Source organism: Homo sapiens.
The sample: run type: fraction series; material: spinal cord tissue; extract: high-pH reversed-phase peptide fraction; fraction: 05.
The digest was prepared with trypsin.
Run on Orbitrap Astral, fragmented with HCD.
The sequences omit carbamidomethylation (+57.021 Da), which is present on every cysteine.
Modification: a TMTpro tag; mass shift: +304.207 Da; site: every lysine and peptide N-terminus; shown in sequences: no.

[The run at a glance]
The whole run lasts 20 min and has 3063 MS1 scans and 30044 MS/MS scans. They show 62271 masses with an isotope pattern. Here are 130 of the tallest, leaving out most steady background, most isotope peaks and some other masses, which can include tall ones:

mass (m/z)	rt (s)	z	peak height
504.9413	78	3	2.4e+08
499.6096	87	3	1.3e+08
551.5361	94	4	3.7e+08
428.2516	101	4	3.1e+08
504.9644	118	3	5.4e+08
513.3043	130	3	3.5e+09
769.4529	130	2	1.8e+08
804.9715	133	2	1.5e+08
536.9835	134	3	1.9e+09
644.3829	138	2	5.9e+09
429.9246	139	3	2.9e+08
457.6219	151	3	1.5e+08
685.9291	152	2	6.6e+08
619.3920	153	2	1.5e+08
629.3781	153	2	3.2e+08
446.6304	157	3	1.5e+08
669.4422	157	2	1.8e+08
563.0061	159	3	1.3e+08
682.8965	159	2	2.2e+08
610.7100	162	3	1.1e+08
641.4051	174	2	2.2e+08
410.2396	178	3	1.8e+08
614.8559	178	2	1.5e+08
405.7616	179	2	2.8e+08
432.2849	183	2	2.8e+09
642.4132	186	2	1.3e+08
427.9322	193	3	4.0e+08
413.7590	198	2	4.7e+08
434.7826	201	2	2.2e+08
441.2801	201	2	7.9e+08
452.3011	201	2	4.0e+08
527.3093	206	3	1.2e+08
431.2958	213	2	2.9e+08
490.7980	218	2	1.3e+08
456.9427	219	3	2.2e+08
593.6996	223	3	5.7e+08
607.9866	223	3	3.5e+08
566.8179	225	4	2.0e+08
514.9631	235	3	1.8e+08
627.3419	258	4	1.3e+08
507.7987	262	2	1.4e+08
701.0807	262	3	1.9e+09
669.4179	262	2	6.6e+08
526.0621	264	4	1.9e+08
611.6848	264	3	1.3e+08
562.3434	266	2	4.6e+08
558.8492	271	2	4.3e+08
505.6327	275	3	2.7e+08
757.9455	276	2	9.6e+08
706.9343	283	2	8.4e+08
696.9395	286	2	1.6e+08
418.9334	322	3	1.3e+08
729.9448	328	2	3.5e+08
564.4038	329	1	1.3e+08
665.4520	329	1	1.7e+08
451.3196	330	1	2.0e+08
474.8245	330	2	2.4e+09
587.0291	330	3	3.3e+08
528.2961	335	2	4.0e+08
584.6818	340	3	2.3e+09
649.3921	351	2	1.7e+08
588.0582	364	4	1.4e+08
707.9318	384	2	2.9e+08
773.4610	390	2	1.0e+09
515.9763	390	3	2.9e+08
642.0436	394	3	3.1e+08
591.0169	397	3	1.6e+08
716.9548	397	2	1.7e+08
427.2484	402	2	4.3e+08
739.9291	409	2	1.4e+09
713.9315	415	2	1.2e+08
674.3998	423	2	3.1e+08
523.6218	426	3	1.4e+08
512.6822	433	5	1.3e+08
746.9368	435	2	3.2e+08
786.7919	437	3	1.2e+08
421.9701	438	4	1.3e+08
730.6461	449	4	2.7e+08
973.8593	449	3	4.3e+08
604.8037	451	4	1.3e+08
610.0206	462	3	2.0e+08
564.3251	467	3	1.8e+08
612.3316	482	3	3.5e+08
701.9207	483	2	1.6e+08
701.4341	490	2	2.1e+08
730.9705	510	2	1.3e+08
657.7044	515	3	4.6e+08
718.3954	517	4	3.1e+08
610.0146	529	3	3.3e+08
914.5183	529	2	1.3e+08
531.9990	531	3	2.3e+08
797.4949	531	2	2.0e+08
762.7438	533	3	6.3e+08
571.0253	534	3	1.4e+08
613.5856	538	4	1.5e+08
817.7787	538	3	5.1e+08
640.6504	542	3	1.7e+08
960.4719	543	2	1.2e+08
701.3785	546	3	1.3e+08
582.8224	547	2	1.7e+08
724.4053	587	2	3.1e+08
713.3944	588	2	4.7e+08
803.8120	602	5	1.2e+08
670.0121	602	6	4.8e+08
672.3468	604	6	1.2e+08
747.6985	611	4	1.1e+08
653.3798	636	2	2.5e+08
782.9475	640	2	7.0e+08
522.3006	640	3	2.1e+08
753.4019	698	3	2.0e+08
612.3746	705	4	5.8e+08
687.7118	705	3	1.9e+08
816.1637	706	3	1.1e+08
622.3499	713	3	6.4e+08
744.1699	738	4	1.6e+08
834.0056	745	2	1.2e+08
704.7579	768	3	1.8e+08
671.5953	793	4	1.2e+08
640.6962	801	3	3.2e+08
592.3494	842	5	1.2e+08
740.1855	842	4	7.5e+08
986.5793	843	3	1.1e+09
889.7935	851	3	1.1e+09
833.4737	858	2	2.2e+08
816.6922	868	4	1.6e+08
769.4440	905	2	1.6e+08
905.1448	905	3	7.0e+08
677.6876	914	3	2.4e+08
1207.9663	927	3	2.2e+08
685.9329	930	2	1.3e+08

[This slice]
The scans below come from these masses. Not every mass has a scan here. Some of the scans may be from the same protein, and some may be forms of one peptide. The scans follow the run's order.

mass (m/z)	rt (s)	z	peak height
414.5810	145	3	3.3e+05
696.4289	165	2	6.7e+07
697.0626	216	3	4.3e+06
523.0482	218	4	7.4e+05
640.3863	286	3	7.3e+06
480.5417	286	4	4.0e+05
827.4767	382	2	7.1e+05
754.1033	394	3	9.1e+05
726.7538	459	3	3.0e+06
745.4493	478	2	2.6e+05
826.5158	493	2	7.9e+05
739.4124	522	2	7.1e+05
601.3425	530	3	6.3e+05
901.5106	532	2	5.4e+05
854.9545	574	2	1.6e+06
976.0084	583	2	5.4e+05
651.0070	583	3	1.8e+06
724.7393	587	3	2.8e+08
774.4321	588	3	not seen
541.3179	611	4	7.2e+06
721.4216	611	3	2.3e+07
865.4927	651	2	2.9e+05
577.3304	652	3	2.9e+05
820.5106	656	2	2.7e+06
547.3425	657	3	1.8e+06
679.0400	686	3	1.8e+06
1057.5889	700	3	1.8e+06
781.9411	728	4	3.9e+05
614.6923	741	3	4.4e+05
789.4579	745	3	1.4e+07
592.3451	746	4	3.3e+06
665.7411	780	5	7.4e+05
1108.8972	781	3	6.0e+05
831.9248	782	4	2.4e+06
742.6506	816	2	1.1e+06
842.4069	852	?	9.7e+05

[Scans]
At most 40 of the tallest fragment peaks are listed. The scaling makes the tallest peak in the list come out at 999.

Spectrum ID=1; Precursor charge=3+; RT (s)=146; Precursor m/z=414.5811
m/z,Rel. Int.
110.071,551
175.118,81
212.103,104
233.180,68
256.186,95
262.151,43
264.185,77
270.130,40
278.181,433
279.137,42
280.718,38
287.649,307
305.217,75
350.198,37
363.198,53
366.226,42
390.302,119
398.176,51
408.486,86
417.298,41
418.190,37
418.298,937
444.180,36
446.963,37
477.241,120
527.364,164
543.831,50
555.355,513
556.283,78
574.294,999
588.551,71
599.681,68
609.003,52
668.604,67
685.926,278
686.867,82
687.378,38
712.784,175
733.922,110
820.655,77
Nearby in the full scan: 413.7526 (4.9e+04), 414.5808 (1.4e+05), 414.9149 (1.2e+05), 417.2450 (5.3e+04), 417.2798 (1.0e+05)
Candidate: LHLPNTSR
Certainty: 0.99
Fragment matches:
110.071  immonium H
175.118  y1
212.103  internal PN
262.151  y2
278.181  b2++
279.137  y5-NH3++
287.649  y5++
363.198  y3
390.302  a1
418.298  b1
477.241  y4
527.364  a2
555.355  b2
556.283  y5-H2O
574.294  y5
687.378  y6

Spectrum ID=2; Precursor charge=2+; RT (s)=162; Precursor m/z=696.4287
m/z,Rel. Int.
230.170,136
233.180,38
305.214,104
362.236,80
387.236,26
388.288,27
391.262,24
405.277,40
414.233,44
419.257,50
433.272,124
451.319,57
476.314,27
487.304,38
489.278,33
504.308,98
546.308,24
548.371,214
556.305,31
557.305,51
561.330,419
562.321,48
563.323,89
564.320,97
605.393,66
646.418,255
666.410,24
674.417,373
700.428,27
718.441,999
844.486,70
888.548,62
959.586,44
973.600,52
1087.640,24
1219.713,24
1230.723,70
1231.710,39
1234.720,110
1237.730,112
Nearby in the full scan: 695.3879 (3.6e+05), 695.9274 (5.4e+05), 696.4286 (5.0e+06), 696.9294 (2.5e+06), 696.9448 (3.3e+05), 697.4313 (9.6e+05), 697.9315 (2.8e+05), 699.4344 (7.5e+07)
Candidate: GAPGVTGPK
Certainty: 0.98
Fragment matches:
305.214  whole tag
362.236  b1
405.277  a2
433.272  b2
451.319  y1
548.371  y2
605.393  y3
844.486  b7
959.586  y7

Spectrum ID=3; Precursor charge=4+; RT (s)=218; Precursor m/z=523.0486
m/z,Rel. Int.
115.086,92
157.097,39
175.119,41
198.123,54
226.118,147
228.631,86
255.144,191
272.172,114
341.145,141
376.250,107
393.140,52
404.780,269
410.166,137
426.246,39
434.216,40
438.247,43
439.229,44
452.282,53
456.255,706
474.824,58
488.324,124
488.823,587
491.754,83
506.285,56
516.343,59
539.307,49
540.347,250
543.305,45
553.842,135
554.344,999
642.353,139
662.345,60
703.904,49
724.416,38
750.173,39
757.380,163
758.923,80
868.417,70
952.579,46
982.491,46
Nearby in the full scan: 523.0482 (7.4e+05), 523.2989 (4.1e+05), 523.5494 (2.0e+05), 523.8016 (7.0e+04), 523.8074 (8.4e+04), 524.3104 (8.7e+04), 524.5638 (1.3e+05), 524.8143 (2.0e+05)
Candidate: AKPAMPQDSVPSPR
Certainty: 0.99
Fragment matches:
175.119  y1
198.123  internal PQ-CO
226.118  internal PQ
228.631  y4++
255.144  y2-NH3
272.172  y2
341.145  internal PQD
376.250  b1
404.780  b2++
434.216  y8-H2O++
438.247  y4-H2O
439.229  y4-NH3
456.255  y4
488.823  b4++
491.754  y9++
554.344  b5++
642.353  y6
724.416  b8++
757.380  y7
758.923  b9-H2O++
868.417  y8-NH3
982.491  y9

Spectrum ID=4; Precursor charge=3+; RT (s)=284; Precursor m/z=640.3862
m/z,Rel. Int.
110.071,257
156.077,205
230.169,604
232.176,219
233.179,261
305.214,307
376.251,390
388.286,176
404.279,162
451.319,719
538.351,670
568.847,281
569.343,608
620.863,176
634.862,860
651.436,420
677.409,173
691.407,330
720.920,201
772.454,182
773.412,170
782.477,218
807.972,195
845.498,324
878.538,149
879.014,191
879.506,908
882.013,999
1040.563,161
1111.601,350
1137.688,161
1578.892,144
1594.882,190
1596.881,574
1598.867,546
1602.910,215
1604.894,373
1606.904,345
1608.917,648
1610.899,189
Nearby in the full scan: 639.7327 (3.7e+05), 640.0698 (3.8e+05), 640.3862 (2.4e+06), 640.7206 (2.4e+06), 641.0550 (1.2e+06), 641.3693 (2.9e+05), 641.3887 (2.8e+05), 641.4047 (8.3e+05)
Candidate: AKAEEMLSK
Certainty: 0.99
Fragment matches:
305.214  whole tag
376.251  b1
451.319  y1
538.351  y2
569.343  b5++
634.862  b6++
651.436  y3
691.407  b7++
772.454  y8++
782.477  y4
1040.563  y6
1111.601  y7

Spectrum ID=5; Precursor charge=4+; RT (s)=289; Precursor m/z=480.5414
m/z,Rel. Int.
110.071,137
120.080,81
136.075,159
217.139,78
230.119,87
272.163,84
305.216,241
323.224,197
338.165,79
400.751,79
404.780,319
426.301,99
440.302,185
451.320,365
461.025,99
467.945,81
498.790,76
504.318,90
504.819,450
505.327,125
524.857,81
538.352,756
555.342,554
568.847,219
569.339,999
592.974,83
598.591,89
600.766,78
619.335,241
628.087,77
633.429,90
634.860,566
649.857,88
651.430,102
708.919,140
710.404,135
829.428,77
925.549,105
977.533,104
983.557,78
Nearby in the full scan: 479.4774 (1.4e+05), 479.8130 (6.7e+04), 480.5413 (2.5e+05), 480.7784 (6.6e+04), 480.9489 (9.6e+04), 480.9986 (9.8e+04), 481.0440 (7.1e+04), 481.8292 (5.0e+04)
Same neutral mass as scan 4, at another charge and at about the same time. The peaks in common include that scan's b5++, b6++, y1, y2 and y3.
Candidate: AKAEEMLSK
Certainty: 0.99
Fragment matches:
305.216  whole tag
404.780  b2++
440.302  b3++
451.320  y1
504.819  b4++
538.352  y2
569.339  b5++
633.429  y3-H2O
634.860  b6++
651.430  y3

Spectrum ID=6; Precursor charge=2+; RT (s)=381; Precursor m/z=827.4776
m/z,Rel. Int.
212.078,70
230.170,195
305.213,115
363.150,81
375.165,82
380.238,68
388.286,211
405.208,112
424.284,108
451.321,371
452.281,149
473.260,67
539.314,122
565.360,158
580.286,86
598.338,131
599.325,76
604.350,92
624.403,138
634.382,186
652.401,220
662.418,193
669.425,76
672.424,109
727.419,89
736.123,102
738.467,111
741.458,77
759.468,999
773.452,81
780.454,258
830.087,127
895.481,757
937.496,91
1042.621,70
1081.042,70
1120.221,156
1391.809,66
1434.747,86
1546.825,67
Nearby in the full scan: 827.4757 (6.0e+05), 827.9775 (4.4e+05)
Candidate: FSLQDPPNK
Certainty: 0.99
Fragment matches:
305.213  whole tag
380.238  y4++
424.284  a1
451.321  y1
452.281  b1
539.314  b2
565.360  y2
624.403  a3
634.382  b3-H2O
652.401  b3
662.418  y3
741.458  y4-H2O
759.468  y4
780.454  b4
895.481  b5

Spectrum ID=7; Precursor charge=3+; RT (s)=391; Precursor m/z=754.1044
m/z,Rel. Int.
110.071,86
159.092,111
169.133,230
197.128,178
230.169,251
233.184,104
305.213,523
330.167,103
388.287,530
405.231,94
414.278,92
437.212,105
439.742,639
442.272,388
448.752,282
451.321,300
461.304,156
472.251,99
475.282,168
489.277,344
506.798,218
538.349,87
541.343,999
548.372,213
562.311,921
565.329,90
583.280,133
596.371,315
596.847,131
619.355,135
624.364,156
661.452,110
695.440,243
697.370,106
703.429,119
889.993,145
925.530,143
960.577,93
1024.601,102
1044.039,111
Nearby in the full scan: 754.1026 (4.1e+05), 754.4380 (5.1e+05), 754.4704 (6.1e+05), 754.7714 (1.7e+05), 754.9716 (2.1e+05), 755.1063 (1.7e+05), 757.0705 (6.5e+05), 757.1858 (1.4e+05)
Candidate: HVPGGGSVQIVYKPVD
Certainty: 0.99
Fragment matches:
110.071  immonium H
169.133  internal VP-CO
197.128  internal VP
305.213  whole tag
330.167  y3
405.231  b6++
414.278  a1
439.742  b7-H2O++
442.272  b1
448.752  b7++
489.277  b8-H2O++
541.343  b2
562.311  b9++
596.371  internal YK
624.364  y8-H2O++
695.440  internal VYK
925.530  y5
1024.601  y6

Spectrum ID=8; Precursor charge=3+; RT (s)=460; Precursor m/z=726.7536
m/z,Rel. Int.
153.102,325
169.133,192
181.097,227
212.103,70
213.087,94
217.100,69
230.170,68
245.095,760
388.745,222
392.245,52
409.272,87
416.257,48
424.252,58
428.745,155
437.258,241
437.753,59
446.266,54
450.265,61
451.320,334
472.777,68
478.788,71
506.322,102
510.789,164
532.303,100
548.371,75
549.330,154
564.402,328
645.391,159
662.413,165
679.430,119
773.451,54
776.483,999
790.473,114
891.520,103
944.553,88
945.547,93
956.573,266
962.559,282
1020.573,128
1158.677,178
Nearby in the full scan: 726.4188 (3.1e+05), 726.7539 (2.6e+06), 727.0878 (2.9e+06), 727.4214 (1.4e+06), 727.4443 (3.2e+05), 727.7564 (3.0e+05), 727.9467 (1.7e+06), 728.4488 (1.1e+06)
Candidate: SR[Deamidated]LQTAPVPM[Oxidation]PDLK
Certainty: 0.75
Competing matches: SR[Deamidated]LQTAPVP[Oxidation]MPDLK (prob. 0.15)
Fragment matches, taking the likeliest candidate:
213.087  internal PD
217.100  internal PM[Oxidation]-CO
245.095  internal PM[Oxidation]
388.745  y4++
392.245  b1
437.258  b5-H2O++
437.753  b5-NH3++
446.266  b5++
451.320  y1
472.777  b6-H2O++
478.788  y6-CH4SO++
510.789  y6++
532.303  b2-NH3
549.330  b2
564.402  y2
645.391  b3-NH3
662.413  b3
679.430  y3
773.451  b4-NH3
776.483  y4
790.473  b4
891.520  b5
944.553  b6-H2O
956.573  y6-CH4SO
962.559  b6
1020.573  y6
1158.677  b8

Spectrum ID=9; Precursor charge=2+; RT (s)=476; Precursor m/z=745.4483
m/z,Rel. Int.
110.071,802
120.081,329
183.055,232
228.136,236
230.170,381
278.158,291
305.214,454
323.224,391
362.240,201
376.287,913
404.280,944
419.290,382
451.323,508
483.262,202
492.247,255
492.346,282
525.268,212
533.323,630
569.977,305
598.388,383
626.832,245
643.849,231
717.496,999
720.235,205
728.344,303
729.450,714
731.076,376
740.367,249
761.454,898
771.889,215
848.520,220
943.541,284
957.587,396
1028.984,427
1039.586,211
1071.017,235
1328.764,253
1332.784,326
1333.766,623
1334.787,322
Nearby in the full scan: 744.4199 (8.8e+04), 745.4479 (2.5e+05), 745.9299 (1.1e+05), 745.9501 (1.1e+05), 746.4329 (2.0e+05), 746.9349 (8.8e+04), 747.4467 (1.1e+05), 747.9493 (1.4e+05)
Candidate: VEPVYFK
Certainty: 0.98
Fragment matches:
120.081  immonium F
305.214  whole tag
376.287  a1
404.280  b1
451.323  y1
533.323  b2
598.388  y2
729.450  b4
761.454  y3
957.587  y5
1039.586  b6

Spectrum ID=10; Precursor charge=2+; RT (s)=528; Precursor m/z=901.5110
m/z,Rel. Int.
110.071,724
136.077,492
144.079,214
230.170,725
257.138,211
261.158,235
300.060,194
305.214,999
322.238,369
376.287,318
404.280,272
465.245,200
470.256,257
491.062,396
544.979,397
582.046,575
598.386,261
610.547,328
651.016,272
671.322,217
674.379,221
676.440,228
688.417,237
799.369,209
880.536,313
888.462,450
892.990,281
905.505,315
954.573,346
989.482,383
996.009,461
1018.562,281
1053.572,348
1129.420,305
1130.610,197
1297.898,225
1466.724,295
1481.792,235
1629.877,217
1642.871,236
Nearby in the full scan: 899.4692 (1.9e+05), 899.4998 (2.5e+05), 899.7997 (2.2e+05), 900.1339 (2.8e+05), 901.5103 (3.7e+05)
Candidate: VCNGIGIGEFK
Certainty: 0.90
Fragment matches:
305.214  whole tag
376.287  a1
404.280  b1
598.386  y2
888.462  b6-NH3
892.990  precursor-NH3++
954.573  y6
1018.562  b7

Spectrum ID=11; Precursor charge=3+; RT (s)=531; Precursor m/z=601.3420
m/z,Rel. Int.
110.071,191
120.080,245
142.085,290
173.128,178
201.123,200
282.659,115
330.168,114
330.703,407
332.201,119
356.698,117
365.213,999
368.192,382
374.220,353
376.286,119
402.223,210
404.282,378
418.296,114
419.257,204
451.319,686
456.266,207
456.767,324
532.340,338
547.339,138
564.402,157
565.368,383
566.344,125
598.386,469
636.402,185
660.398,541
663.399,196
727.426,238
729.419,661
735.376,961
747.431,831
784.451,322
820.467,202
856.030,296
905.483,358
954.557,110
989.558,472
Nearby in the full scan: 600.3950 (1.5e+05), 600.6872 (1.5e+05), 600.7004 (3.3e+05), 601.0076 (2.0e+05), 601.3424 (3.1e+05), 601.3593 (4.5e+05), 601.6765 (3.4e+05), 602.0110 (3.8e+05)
Same neutral mass as scan 10, at another charge and at about the same time. Recurring here: scan 10's b1, y2 and y6.
Candidate: VCNGIGIGEFK
Certainty: 0.99
Fragment matches:
120.080  immonium F
376.286  a1
404.282  b1
451.319  y1
598.386  y2
727.426  y3
735.376  b4
784.451  y4
905.483  b6
954.557  y6

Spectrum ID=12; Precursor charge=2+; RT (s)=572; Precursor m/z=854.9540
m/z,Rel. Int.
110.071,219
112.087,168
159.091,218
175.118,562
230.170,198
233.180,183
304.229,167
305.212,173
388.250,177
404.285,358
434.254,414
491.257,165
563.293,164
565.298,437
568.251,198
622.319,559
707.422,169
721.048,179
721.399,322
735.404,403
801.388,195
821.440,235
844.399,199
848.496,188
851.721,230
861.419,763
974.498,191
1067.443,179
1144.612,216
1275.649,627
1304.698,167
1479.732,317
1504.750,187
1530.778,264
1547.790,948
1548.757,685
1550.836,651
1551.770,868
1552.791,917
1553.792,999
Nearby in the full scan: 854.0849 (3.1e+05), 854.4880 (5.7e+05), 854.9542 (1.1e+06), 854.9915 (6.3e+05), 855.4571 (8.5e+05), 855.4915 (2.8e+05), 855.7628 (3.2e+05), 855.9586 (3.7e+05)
Candidate: EMGIIPSWGGTTR
Certainty: 0.99
Fragment matches:
112.087  immonium R-NH3
159.091  immonium W
175.118  y1
305.212  whole tag
434.254  b1
491.257  y5
565.298  b2
622.319  b3
735.404  b4
844.399  y8-NH3
848.496  b5
861.419  y8
974.498  y9
1144.612  y11

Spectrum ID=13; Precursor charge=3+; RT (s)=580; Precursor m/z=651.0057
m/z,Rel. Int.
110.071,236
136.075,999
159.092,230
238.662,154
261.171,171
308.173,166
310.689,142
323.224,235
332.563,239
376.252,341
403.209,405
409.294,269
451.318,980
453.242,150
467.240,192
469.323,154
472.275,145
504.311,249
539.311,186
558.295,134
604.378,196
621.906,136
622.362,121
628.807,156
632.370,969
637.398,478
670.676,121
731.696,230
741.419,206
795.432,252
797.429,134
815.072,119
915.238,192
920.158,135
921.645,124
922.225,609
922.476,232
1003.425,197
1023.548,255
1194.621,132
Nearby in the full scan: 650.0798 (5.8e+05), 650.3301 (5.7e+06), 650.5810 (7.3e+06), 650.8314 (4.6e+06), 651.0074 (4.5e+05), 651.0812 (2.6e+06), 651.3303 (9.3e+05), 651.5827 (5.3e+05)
Candidate: AQQYLDMCWK
Certainty: 0.99
Fragment matches:
136.075  immonium Y
159.092  immonium W
310.689  y2-NH3++
376.252  b1
451.318  y1
504.311  b2
604.378  a3
632.370  b3
637.398  y2
795.432  b4
797.429  y3
1023.548  b6

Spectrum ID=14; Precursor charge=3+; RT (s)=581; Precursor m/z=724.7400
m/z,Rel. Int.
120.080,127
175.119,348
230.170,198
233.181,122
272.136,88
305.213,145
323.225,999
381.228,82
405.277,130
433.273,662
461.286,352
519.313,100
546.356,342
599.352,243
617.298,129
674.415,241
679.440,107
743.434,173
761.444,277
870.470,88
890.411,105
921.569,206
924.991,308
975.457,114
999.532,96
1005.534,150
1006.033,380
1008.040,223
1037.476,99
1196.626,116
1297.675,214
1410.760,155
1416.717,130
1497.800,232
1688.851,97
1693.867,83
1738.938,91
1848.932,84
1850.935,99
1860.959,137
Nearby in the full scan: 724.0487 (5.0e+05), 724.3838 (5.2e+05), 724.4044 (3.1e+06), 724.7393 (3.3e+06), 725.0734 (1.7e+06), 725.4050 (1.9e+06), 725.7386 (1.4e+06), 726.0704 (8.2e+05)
Candidate: no reliable match

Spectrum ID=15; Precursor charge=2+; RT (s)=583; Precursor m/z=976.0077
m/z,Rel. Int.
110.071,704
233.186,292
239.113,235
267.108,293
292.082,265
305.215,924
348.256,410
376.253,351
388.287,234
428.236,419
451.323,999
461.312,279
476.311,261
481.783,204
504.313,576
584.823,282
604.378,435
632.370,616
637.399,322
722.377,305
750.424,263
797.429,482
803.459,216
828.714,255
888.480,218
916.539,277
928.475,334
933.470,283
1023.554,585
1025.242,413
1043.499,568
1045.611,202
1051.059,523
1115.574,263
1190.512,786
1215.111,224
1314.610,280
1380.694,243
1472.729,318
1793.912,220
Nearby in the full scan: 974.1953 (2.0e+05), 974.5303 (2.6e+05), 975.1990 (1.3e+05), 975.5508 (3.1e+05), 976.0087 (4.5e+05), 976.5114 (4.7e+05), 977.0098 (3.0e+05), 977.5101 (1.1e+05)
The same neutral mass as scan 13, in a different charge state and at about the same time. The peaks in common include that scan's b1, b2, b3, b6, y1, y2 and y3.
Candidate: AQQYLDMCWK
Certainty: 0.99
Fragment matches:
305.215  whole tag
348.256  a1
376.253  b1
451.323  y1
476.311  a2
504.313  b2
604.378  a3
632.370  b3
637.399  y2
797.429  y3
928.475  y4
1023.554  b6
1043.499  y5
1314.610  b8

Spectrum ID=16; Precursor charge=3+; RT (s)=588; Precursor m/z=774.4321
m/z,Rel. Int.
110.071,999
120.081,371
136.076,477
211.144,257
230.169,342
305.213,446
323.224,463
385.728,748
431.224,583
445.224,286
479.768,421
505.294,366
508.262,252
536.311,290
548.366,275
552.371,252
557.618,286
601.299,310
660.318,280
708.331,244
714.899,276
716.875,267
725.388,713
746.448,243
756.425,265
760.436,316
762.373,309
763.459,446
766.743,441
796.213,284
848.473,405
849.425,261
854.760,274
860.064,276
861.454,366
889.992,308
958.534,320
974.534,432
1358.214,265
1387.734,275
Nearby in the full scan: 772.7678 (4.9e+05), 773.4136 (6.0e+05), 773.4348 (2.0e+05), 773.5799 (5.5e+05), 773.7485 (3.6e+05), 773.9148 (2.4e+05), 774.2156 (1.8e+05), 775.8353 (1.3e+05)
Candidate: EAPCVLIYIPDGHTK
Certainty: 0.99
Fragment matches:
110.071  immonium H
136.076  immonium Y
305.213  whole tag
479.768  y6++
505.294  b2
536.311  y7++
552.371  y2
746.448  y4
762.373  b4
861.454  b5
958.534  y6
974.534  b6

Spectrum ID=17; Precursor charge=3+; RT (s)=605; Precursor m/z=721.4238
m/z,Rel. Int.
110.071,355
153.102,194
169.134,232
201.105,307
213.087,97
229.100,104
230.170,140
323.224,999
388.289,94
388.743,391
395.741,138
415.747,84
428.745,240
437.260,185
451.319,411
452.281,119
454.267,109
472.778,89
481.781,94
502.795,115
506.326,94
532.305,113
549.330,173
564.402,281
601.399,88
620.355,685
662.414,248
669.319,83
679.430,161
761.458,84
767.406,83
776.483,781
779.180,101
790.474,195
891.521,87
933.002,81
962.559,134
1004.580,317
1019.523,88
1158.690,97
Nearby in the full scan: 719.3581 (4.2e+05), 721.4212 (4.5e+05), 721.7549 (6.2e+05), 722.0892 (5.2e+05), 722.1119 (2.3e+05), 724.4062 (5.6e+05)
Candidate: SR[Deamidated]LQTAPVPMPDLK
Certainty: 0.90
Fragment matches:
201.105  internal PM-CO
213.087  internal PD
229.100  internal PM
388.743  y4++
395.741  b4++
437.260  b5-H2O++
451.319  y1
454.267  y5++
472.778  b6-H2O++
481.781  b6++
502.795  y6++
532.305  b2-NH3
549.330  b2
564.402  y2
662.414  b3
679.430  y3
776.483  y4
790.474  b4
891.521  b5
962.559  b6
1004.580  y6
1158.690  b8

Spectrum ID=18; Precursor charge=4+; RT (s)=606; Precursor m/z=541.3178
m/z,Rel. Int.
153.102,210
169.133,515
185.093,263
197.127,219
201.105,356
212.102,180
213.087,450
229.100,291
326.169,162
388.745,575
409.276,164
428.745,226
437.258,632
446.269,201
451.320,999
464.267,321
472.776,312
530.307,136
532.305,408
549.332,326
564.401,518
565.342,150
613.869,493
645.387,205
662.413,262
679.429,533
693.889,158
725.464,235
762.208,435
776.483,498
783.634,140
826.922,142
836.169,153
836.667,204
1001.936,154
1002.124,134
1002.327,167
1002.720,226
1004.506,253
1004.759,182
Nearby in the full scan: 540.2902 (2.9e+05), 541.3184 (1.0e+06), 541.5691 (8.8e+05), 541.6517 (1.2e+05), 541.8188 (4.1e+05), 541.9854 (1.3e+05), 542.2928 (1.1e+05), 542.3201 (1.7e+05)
Same neutral mass as scan 17, at another charge and at about the same time. Shared peaks include scan 17's b2, b3, y1, y2, y3, y4 and y4++.
Candidate: SR[Deamidated]LQTAPVPMPDLK
Certainty: 0.85
Fragment matches:
169.133  internal PV-CO
185.093  internal PD-CO
197.127  internal PV
201.105  internal PM-CO
213.087  internal PD
229.100  internal PM
326.169  internal PDL
388.745  y4++
437.258  b5-H2O++
446.269  b5++
451.320  y1
472.776  b6-H2O++
530.307  b7++
532.305  b2-NH3
549.332  b2
564.401  y2
645.387  b3-NH3
662.413  b3
679.429  y3
693.889  b10++
776.483  y4

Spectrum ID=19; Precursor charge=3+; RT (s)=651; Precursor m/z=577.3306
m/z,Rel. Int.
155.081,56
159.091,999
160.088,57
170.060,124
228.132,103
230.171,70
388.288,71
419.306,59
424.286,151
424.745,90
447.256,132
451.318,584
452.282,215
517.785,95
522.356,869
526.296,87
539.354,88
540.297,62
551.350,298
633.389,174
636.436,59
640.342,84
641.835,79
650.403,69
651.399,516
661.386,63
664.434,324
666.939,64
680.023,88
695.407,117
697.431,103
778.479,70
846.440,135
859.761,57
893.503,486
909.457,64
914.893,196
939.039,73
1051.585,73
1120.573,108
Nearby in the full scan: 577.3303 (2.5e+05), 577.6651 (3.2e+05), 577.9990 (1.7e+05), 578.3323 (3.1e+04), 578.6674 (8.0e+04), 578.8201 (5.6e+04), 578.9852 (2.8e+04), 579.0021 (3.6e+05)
Candidate: FVLNDWEAK
Certainty: 0.99
Fragment matches:
159.091  immonium W
228.132  internal LN
424.286  a1
451.318  y1
452.282  b1
522.356  y2
551.350  b2
633.389  y3-H2O
636.436  a3
651.399  y3
664.434  b3
778.479  b4
893.503  b5

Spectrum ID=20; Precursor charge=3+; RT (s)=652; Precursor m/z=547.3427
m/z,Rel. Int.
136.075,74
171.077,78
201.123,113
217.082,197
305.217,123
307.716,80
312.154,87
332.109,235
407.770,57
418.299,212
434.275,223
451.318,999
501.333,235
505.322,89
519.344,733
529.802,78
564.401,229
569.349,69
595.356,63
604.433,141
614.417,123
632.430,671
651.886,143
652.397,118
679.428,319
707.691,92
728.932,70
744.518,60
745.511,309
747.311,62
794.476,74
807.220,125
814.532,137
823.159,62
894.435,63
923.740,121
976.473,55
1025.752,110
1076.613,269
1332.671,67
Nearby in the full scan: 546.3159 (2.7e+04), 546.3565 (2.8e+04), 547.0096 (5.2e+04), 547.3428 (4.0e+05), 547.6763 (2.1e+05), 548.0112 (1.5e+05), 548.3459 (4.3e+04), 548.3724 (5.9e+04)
Candidate: LTLISEDIK
Certainty: 0.99
Fragment matches:
201.123  internal IS
217.082  internal SE
332.109  internal SED
418.299  b1
451.318  y1
501.333  b2-H2O
519.344  b2
564.401  y2
604.433  a3
614.417  b3-H2O
632.430  b3
679.428  y3
745.511  b4
814.532  b5-H2O
1076.613  b7

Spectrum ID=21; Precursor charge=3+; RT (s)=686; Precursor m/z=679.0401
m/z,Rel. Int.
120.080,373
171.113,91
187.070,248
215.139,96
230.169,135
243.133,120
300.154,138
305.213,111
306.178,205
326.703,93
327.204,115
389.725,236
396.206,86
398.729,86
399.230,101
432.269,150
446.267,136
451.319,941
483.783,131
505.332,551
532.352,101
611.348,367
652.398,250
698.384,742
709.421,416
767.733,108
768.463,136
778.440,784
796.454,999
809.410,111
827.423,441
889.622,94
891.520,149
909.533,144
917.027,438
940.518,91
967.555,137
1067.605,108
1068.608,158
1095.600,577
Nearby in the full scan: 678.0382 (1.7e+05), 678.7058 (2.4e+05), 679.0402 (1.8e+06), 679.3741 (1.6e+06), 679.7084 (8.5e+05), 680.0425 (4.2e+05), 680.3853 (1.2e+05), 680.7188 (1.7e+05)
Candidate: SLFGSIGEIESCK
Certainty: 0.99
Fragment matches:
120.080  immonium F
171.113  internal IG
187.070  internal GE
215.139  internal EI-CO
243.133  internal EI
300.154  internal IGE
305.213  whole tag
306.178  y2++
451.319  y1
505.332  b2
611.348  y2
652.398  b3
698.384  y3
709.421  b4
778.440  b5-H2O
796.454  b5
809.410  y4-H2O
827.423  y4
891.520  b6-H2O
909.533  b6
940.518  y5
1067.605  a8
1095.600  b8

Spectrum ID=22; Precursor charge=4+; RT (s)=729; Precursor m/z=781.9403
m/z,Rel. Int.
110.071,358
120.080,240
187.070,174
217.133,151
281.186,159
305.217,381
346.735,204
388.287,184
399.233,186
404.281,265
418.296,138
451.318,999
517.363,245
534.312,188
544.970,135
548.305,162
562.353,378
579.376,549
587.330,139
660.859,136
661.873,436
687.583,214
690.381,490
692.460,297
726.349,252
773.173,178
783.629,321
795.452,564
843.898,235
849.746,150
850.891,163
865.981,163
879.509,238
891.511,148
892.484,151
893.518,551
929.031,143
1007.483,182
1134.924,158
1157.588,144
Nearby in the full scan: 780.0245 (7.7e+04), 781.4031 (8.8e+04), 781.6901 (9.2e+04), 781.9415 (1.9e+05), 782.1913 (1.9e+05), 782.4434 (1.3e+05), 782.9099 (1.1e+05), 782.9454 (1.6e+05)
Candidate: VIPSQEHLNGPLPVPFTN[Deamidated]GEIQK selected as M+1
Certainty: 0.90
Fragment matches:
110.071  immonium H
120.080  immonium F
187.070  internal GE
346.735  y3++
404.281  b1
451.318  y1
517.363  b2
548.305  b7++
562.353  y2-NH3
579.376  y2
660.859  y9-H2O++
661.873  b9++
690.381  b10++
692.460  y3
795.452  b12++
892.484  y14-H2O++
893.518  b14++

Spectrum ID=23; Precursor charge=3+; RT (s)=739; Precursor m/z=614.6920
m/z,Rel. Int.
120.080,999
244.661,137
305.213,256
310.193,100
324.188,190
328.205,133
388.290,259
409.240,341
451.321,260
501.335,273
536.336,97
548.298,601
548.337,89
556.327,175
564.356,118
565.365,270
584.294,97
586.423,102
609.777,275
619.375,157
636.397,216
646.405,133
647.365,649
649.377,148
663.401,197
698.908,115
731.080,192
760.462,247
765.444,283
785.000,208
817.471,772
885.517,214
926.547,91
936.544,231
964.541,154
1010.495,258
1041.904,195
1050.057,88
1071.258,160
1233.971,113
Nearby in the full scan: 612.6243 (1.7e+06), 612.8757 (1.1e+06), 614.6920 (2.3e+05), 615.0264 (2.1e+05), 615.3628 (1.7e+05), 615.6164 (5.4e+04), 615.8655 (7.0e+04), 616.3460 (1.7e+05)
Candidate: QDVLGFLEANK
Certainty: 0.99
Fragment matches:
120.080  immonium F
305.213  whole tag
310.193  y3-NH3++
451.321  y1
548.298  b2
548.337  y2-NH3
565.365  y2
619.375  a3
636.397  y3
647.365  b3
760.462  b4
765.444  y4
817.471  b5
936.544  a6
964.541  b6

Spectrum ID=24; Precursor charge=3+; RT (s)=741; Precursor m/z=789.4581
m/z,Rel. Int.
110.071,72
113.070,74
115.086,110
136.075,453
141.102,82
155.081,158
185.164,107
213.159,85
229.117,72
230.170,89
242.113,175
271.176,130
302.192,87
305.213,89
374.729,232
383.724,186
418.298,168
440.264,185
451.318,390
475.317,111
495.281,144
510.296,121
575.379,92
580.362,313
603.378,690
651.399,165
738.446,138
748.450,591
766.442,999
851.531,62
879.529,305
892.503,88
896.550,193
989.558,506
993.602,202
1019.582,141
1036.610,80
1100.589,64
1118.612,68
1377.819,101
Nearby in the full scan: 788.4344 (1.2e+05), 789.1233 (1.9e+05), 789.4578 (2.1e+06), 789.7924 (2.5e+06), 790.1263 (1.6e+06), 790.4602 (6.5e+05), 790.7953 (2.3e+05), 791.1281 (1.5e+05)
Candidate: LGQYIR[Deamidated]LVEPGSPAEK
Certainty: 0.90
Fragment matches:
136.075  immonium Y
155.081  internal PG
185.164  internal LV-CO
213.159  internal LV
229.117  internal VE
242.113  internal PGS
271.176  internal IR[Deamidated]
305.213  whole tag
374.729  y4++
418.298  b1
451.318  y1
475.317  b2
495.281  y7++
510.296  b6-NH3++
575.379  a3
580.362  y2
603.378  b3
651.399  y3
738.446  a4
748.450  y4
766.442  b4
851.531  a5
879.529  b5
892.503  y6
989.558  y7
1019.582  b6-NH3
1036.610  b6
1100.589  y8-H2O
1377.819  b9

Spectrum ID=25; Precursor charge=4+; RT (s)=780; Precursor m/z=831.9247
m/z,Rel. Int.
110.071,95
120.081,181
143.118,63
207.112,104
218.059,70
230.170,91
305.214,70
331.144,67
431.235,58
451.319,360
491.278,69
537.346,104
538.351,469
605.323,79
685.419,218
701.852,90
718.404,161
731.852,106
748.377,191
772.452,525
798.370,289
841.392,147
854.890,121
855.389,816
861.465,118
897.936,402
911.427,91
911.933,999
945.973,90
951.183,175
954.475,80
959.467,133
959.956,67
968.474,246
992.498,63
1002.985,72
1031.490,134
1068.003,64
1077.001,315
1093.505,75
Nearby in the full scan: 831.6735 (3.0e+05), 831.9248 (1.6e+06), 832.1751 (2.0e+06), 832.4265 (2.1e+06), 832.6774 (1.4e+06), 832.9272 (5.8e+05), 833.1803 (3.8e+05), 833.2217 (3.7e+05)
Candidate: ADQELMTYSHDNIICGITSVSFSK
Certainty: 0.99
Fragment matches:
110.071  immonium H
120.081  immonium F
218.059  internal CG
305.214  whole tag
331.144  internal ICG
451.319  y1
491.278  b2
538.351  y2
685.419  y3
731.852  b10-H2O++
748.377  b4
772.452  y4
798.370  b11++
855.389  b12++
861.465  b5
911.933  b13++
959.467  b14-H2O++
959.956  b14-NH3++
968.474  b14++
992.498  b6
1068.003  b16-H2O++
1077.001  b16++

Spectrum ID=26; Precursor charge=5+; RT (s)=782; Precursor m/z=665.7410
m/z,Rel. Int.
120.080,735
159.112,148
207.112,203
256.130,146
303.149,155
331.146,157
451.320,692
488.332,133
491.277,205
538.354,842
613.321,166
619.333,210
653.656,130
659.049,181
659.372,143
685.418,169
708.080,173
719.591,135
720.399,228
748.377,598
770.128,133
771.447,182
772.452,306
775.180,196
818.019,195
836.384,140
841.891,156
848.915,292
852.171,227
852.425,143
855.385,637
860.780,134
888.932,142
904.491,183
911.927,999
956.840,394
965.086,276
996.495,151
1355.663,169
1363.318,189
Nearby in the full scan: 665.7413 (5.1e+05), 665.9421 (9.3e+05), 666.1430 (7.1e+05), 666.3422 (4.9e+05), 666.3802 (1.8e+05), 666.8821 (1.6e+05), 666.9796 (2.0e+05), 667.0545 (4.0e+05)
Same neutral mass as scan 25, in a different charge state and at about the same time. Shared peaks include that scan's b2, b4, b12++, b13++, y1, y2, y3 and y4.
Candidate: ADQELMTYSHDNIICGITSVSFSK
Certainty: 0.90
Fragment matches:
120.080  immonium F
451.320  y1
491.277  b2
538.354  y2
619.333  b3
685.418  y3
748.377  b4
772.452  y4
855.385  b12++
911.927  b13++

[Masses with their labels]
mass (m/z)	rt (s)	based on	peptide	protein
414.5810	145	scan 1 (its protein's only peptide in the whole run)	LHLPNTSR	LMBR1 (rests on one peptide)
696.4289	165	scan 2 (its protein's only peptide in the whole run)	GAPGVTGPK	COL4A2 (rests on one peptide)
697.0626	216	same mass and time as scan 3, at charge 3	AKPAMPQDSVPSPR	ACLY
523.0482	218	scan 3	AKPAMPQDSVPSPR	ACLY
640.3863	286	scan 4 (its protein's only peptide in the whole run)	AKAEEMLSK	GRB2 (rests on one peptide)
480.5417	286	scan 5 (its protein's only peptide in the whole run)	AKAEEMLSK	GRB2 (rests on one peptide)
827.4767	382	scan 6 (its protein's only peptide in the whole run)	FSLQDPPNK	UGDH (rests on one peptide)
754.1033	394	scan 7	HVPGGGSVQIVYKPVD	MAPT
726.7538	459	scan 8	SR[Deamidated]LQTAPVPM[Oxidation]PDLK (site uncertain)	MAPT
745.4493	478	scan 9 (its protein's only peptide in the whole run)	VEPVYFK	CYGB (rests on one peptide)
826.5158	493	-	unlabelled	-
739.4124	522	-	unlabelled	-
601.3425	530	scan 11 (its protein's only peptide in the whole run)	VCNGIGIGEFK	EGFR (rests on one peptide)
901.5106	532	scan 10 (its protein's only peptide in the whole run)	VCNGIGIGEFK	EGFR (rests on one peptide)
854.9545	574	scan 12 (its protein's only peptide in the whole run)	EMGIIPSWGGTTR	ECHDC1 (rests on one peptide)
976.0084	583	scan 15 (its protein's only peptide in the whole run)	AQQYLDMCWK	FNBP1L (rests on one peptide)
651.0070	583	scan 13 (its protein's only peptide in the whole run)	AQQYLDMCWK	FNBP1L (rests on one peptide)
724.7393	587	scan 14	unlabelled	-
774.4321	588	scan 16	EAPCVLIYIPDGHTK	EPRS1
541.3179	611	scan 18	SR[Deamidated]LQTAPVPMPDLK	MAPT
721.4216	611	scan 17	SR[Deamidated]LQTAPVPMPDLK	MAPT
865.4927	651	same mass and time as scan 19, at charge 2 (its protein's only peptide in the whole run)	FVLNDWEAK	REL (rests on one peptide)
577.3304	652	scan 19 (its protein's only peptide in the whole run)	FVLNDWEAK	REL (rests on one peptide)
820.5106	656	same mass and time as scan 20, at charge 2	LTLISEDIK	PTPN1
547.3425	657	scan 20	LTLISEDIK	PTPN1
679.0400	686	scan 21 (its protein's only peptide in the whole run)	SLFGSIGEIESCK	ELAVL4 (or a close relative) (rests on one peptide)
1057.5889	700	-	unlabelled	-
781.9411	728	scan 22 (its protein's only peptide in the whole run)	VIPSQEHLNGPLPVPFTN[Deamidated]GEIQK selected as M+1	NHERF1 (rests on one peptide)
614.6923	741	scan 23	QDVLGFLEANK	SH3BGRL
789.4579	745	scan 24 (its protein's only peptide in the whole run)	LGQYIR[Deamidated]LVEPGSPAEK	NHERF1 (rests on one peptide)
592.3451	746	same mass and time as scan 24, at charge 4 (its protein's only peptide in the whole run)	LGQYIR[Deamidated]LVEPGSPAEK	NHERF1 (rests on one peptide)
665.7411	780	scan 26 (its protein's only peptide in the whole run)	ADQELMTYSHDNIICGITSVSFSK	GNB1 (rests on one peptide)
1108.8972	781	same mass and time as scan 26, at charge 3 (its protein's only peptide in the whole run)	ADQELMTYSHDNIICGITSVSFSK	GNB1 (rests on one peptide)
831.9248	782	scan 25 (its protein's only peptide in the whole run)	ADQELMTYSHDNIICGITSVSFSK	GNB1 (rests on one peptide)
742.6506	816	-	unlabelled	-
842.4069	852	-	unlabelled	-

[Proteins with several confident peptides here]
- Scans 7, 8, 17 and 18: 2 peptides of Microtubule-associated protein tau (MAPT, P10636). These scans cover residues 558-571 and 616-631 of its 758 residues.
- Scans 22 and 24: 2 peptides of Na(+)/H(+) exchange regulatory cofactor NHE-RF1 (NHERF1, O14745). These scans cover residues 35-50 and 244-266 of its 358 residues.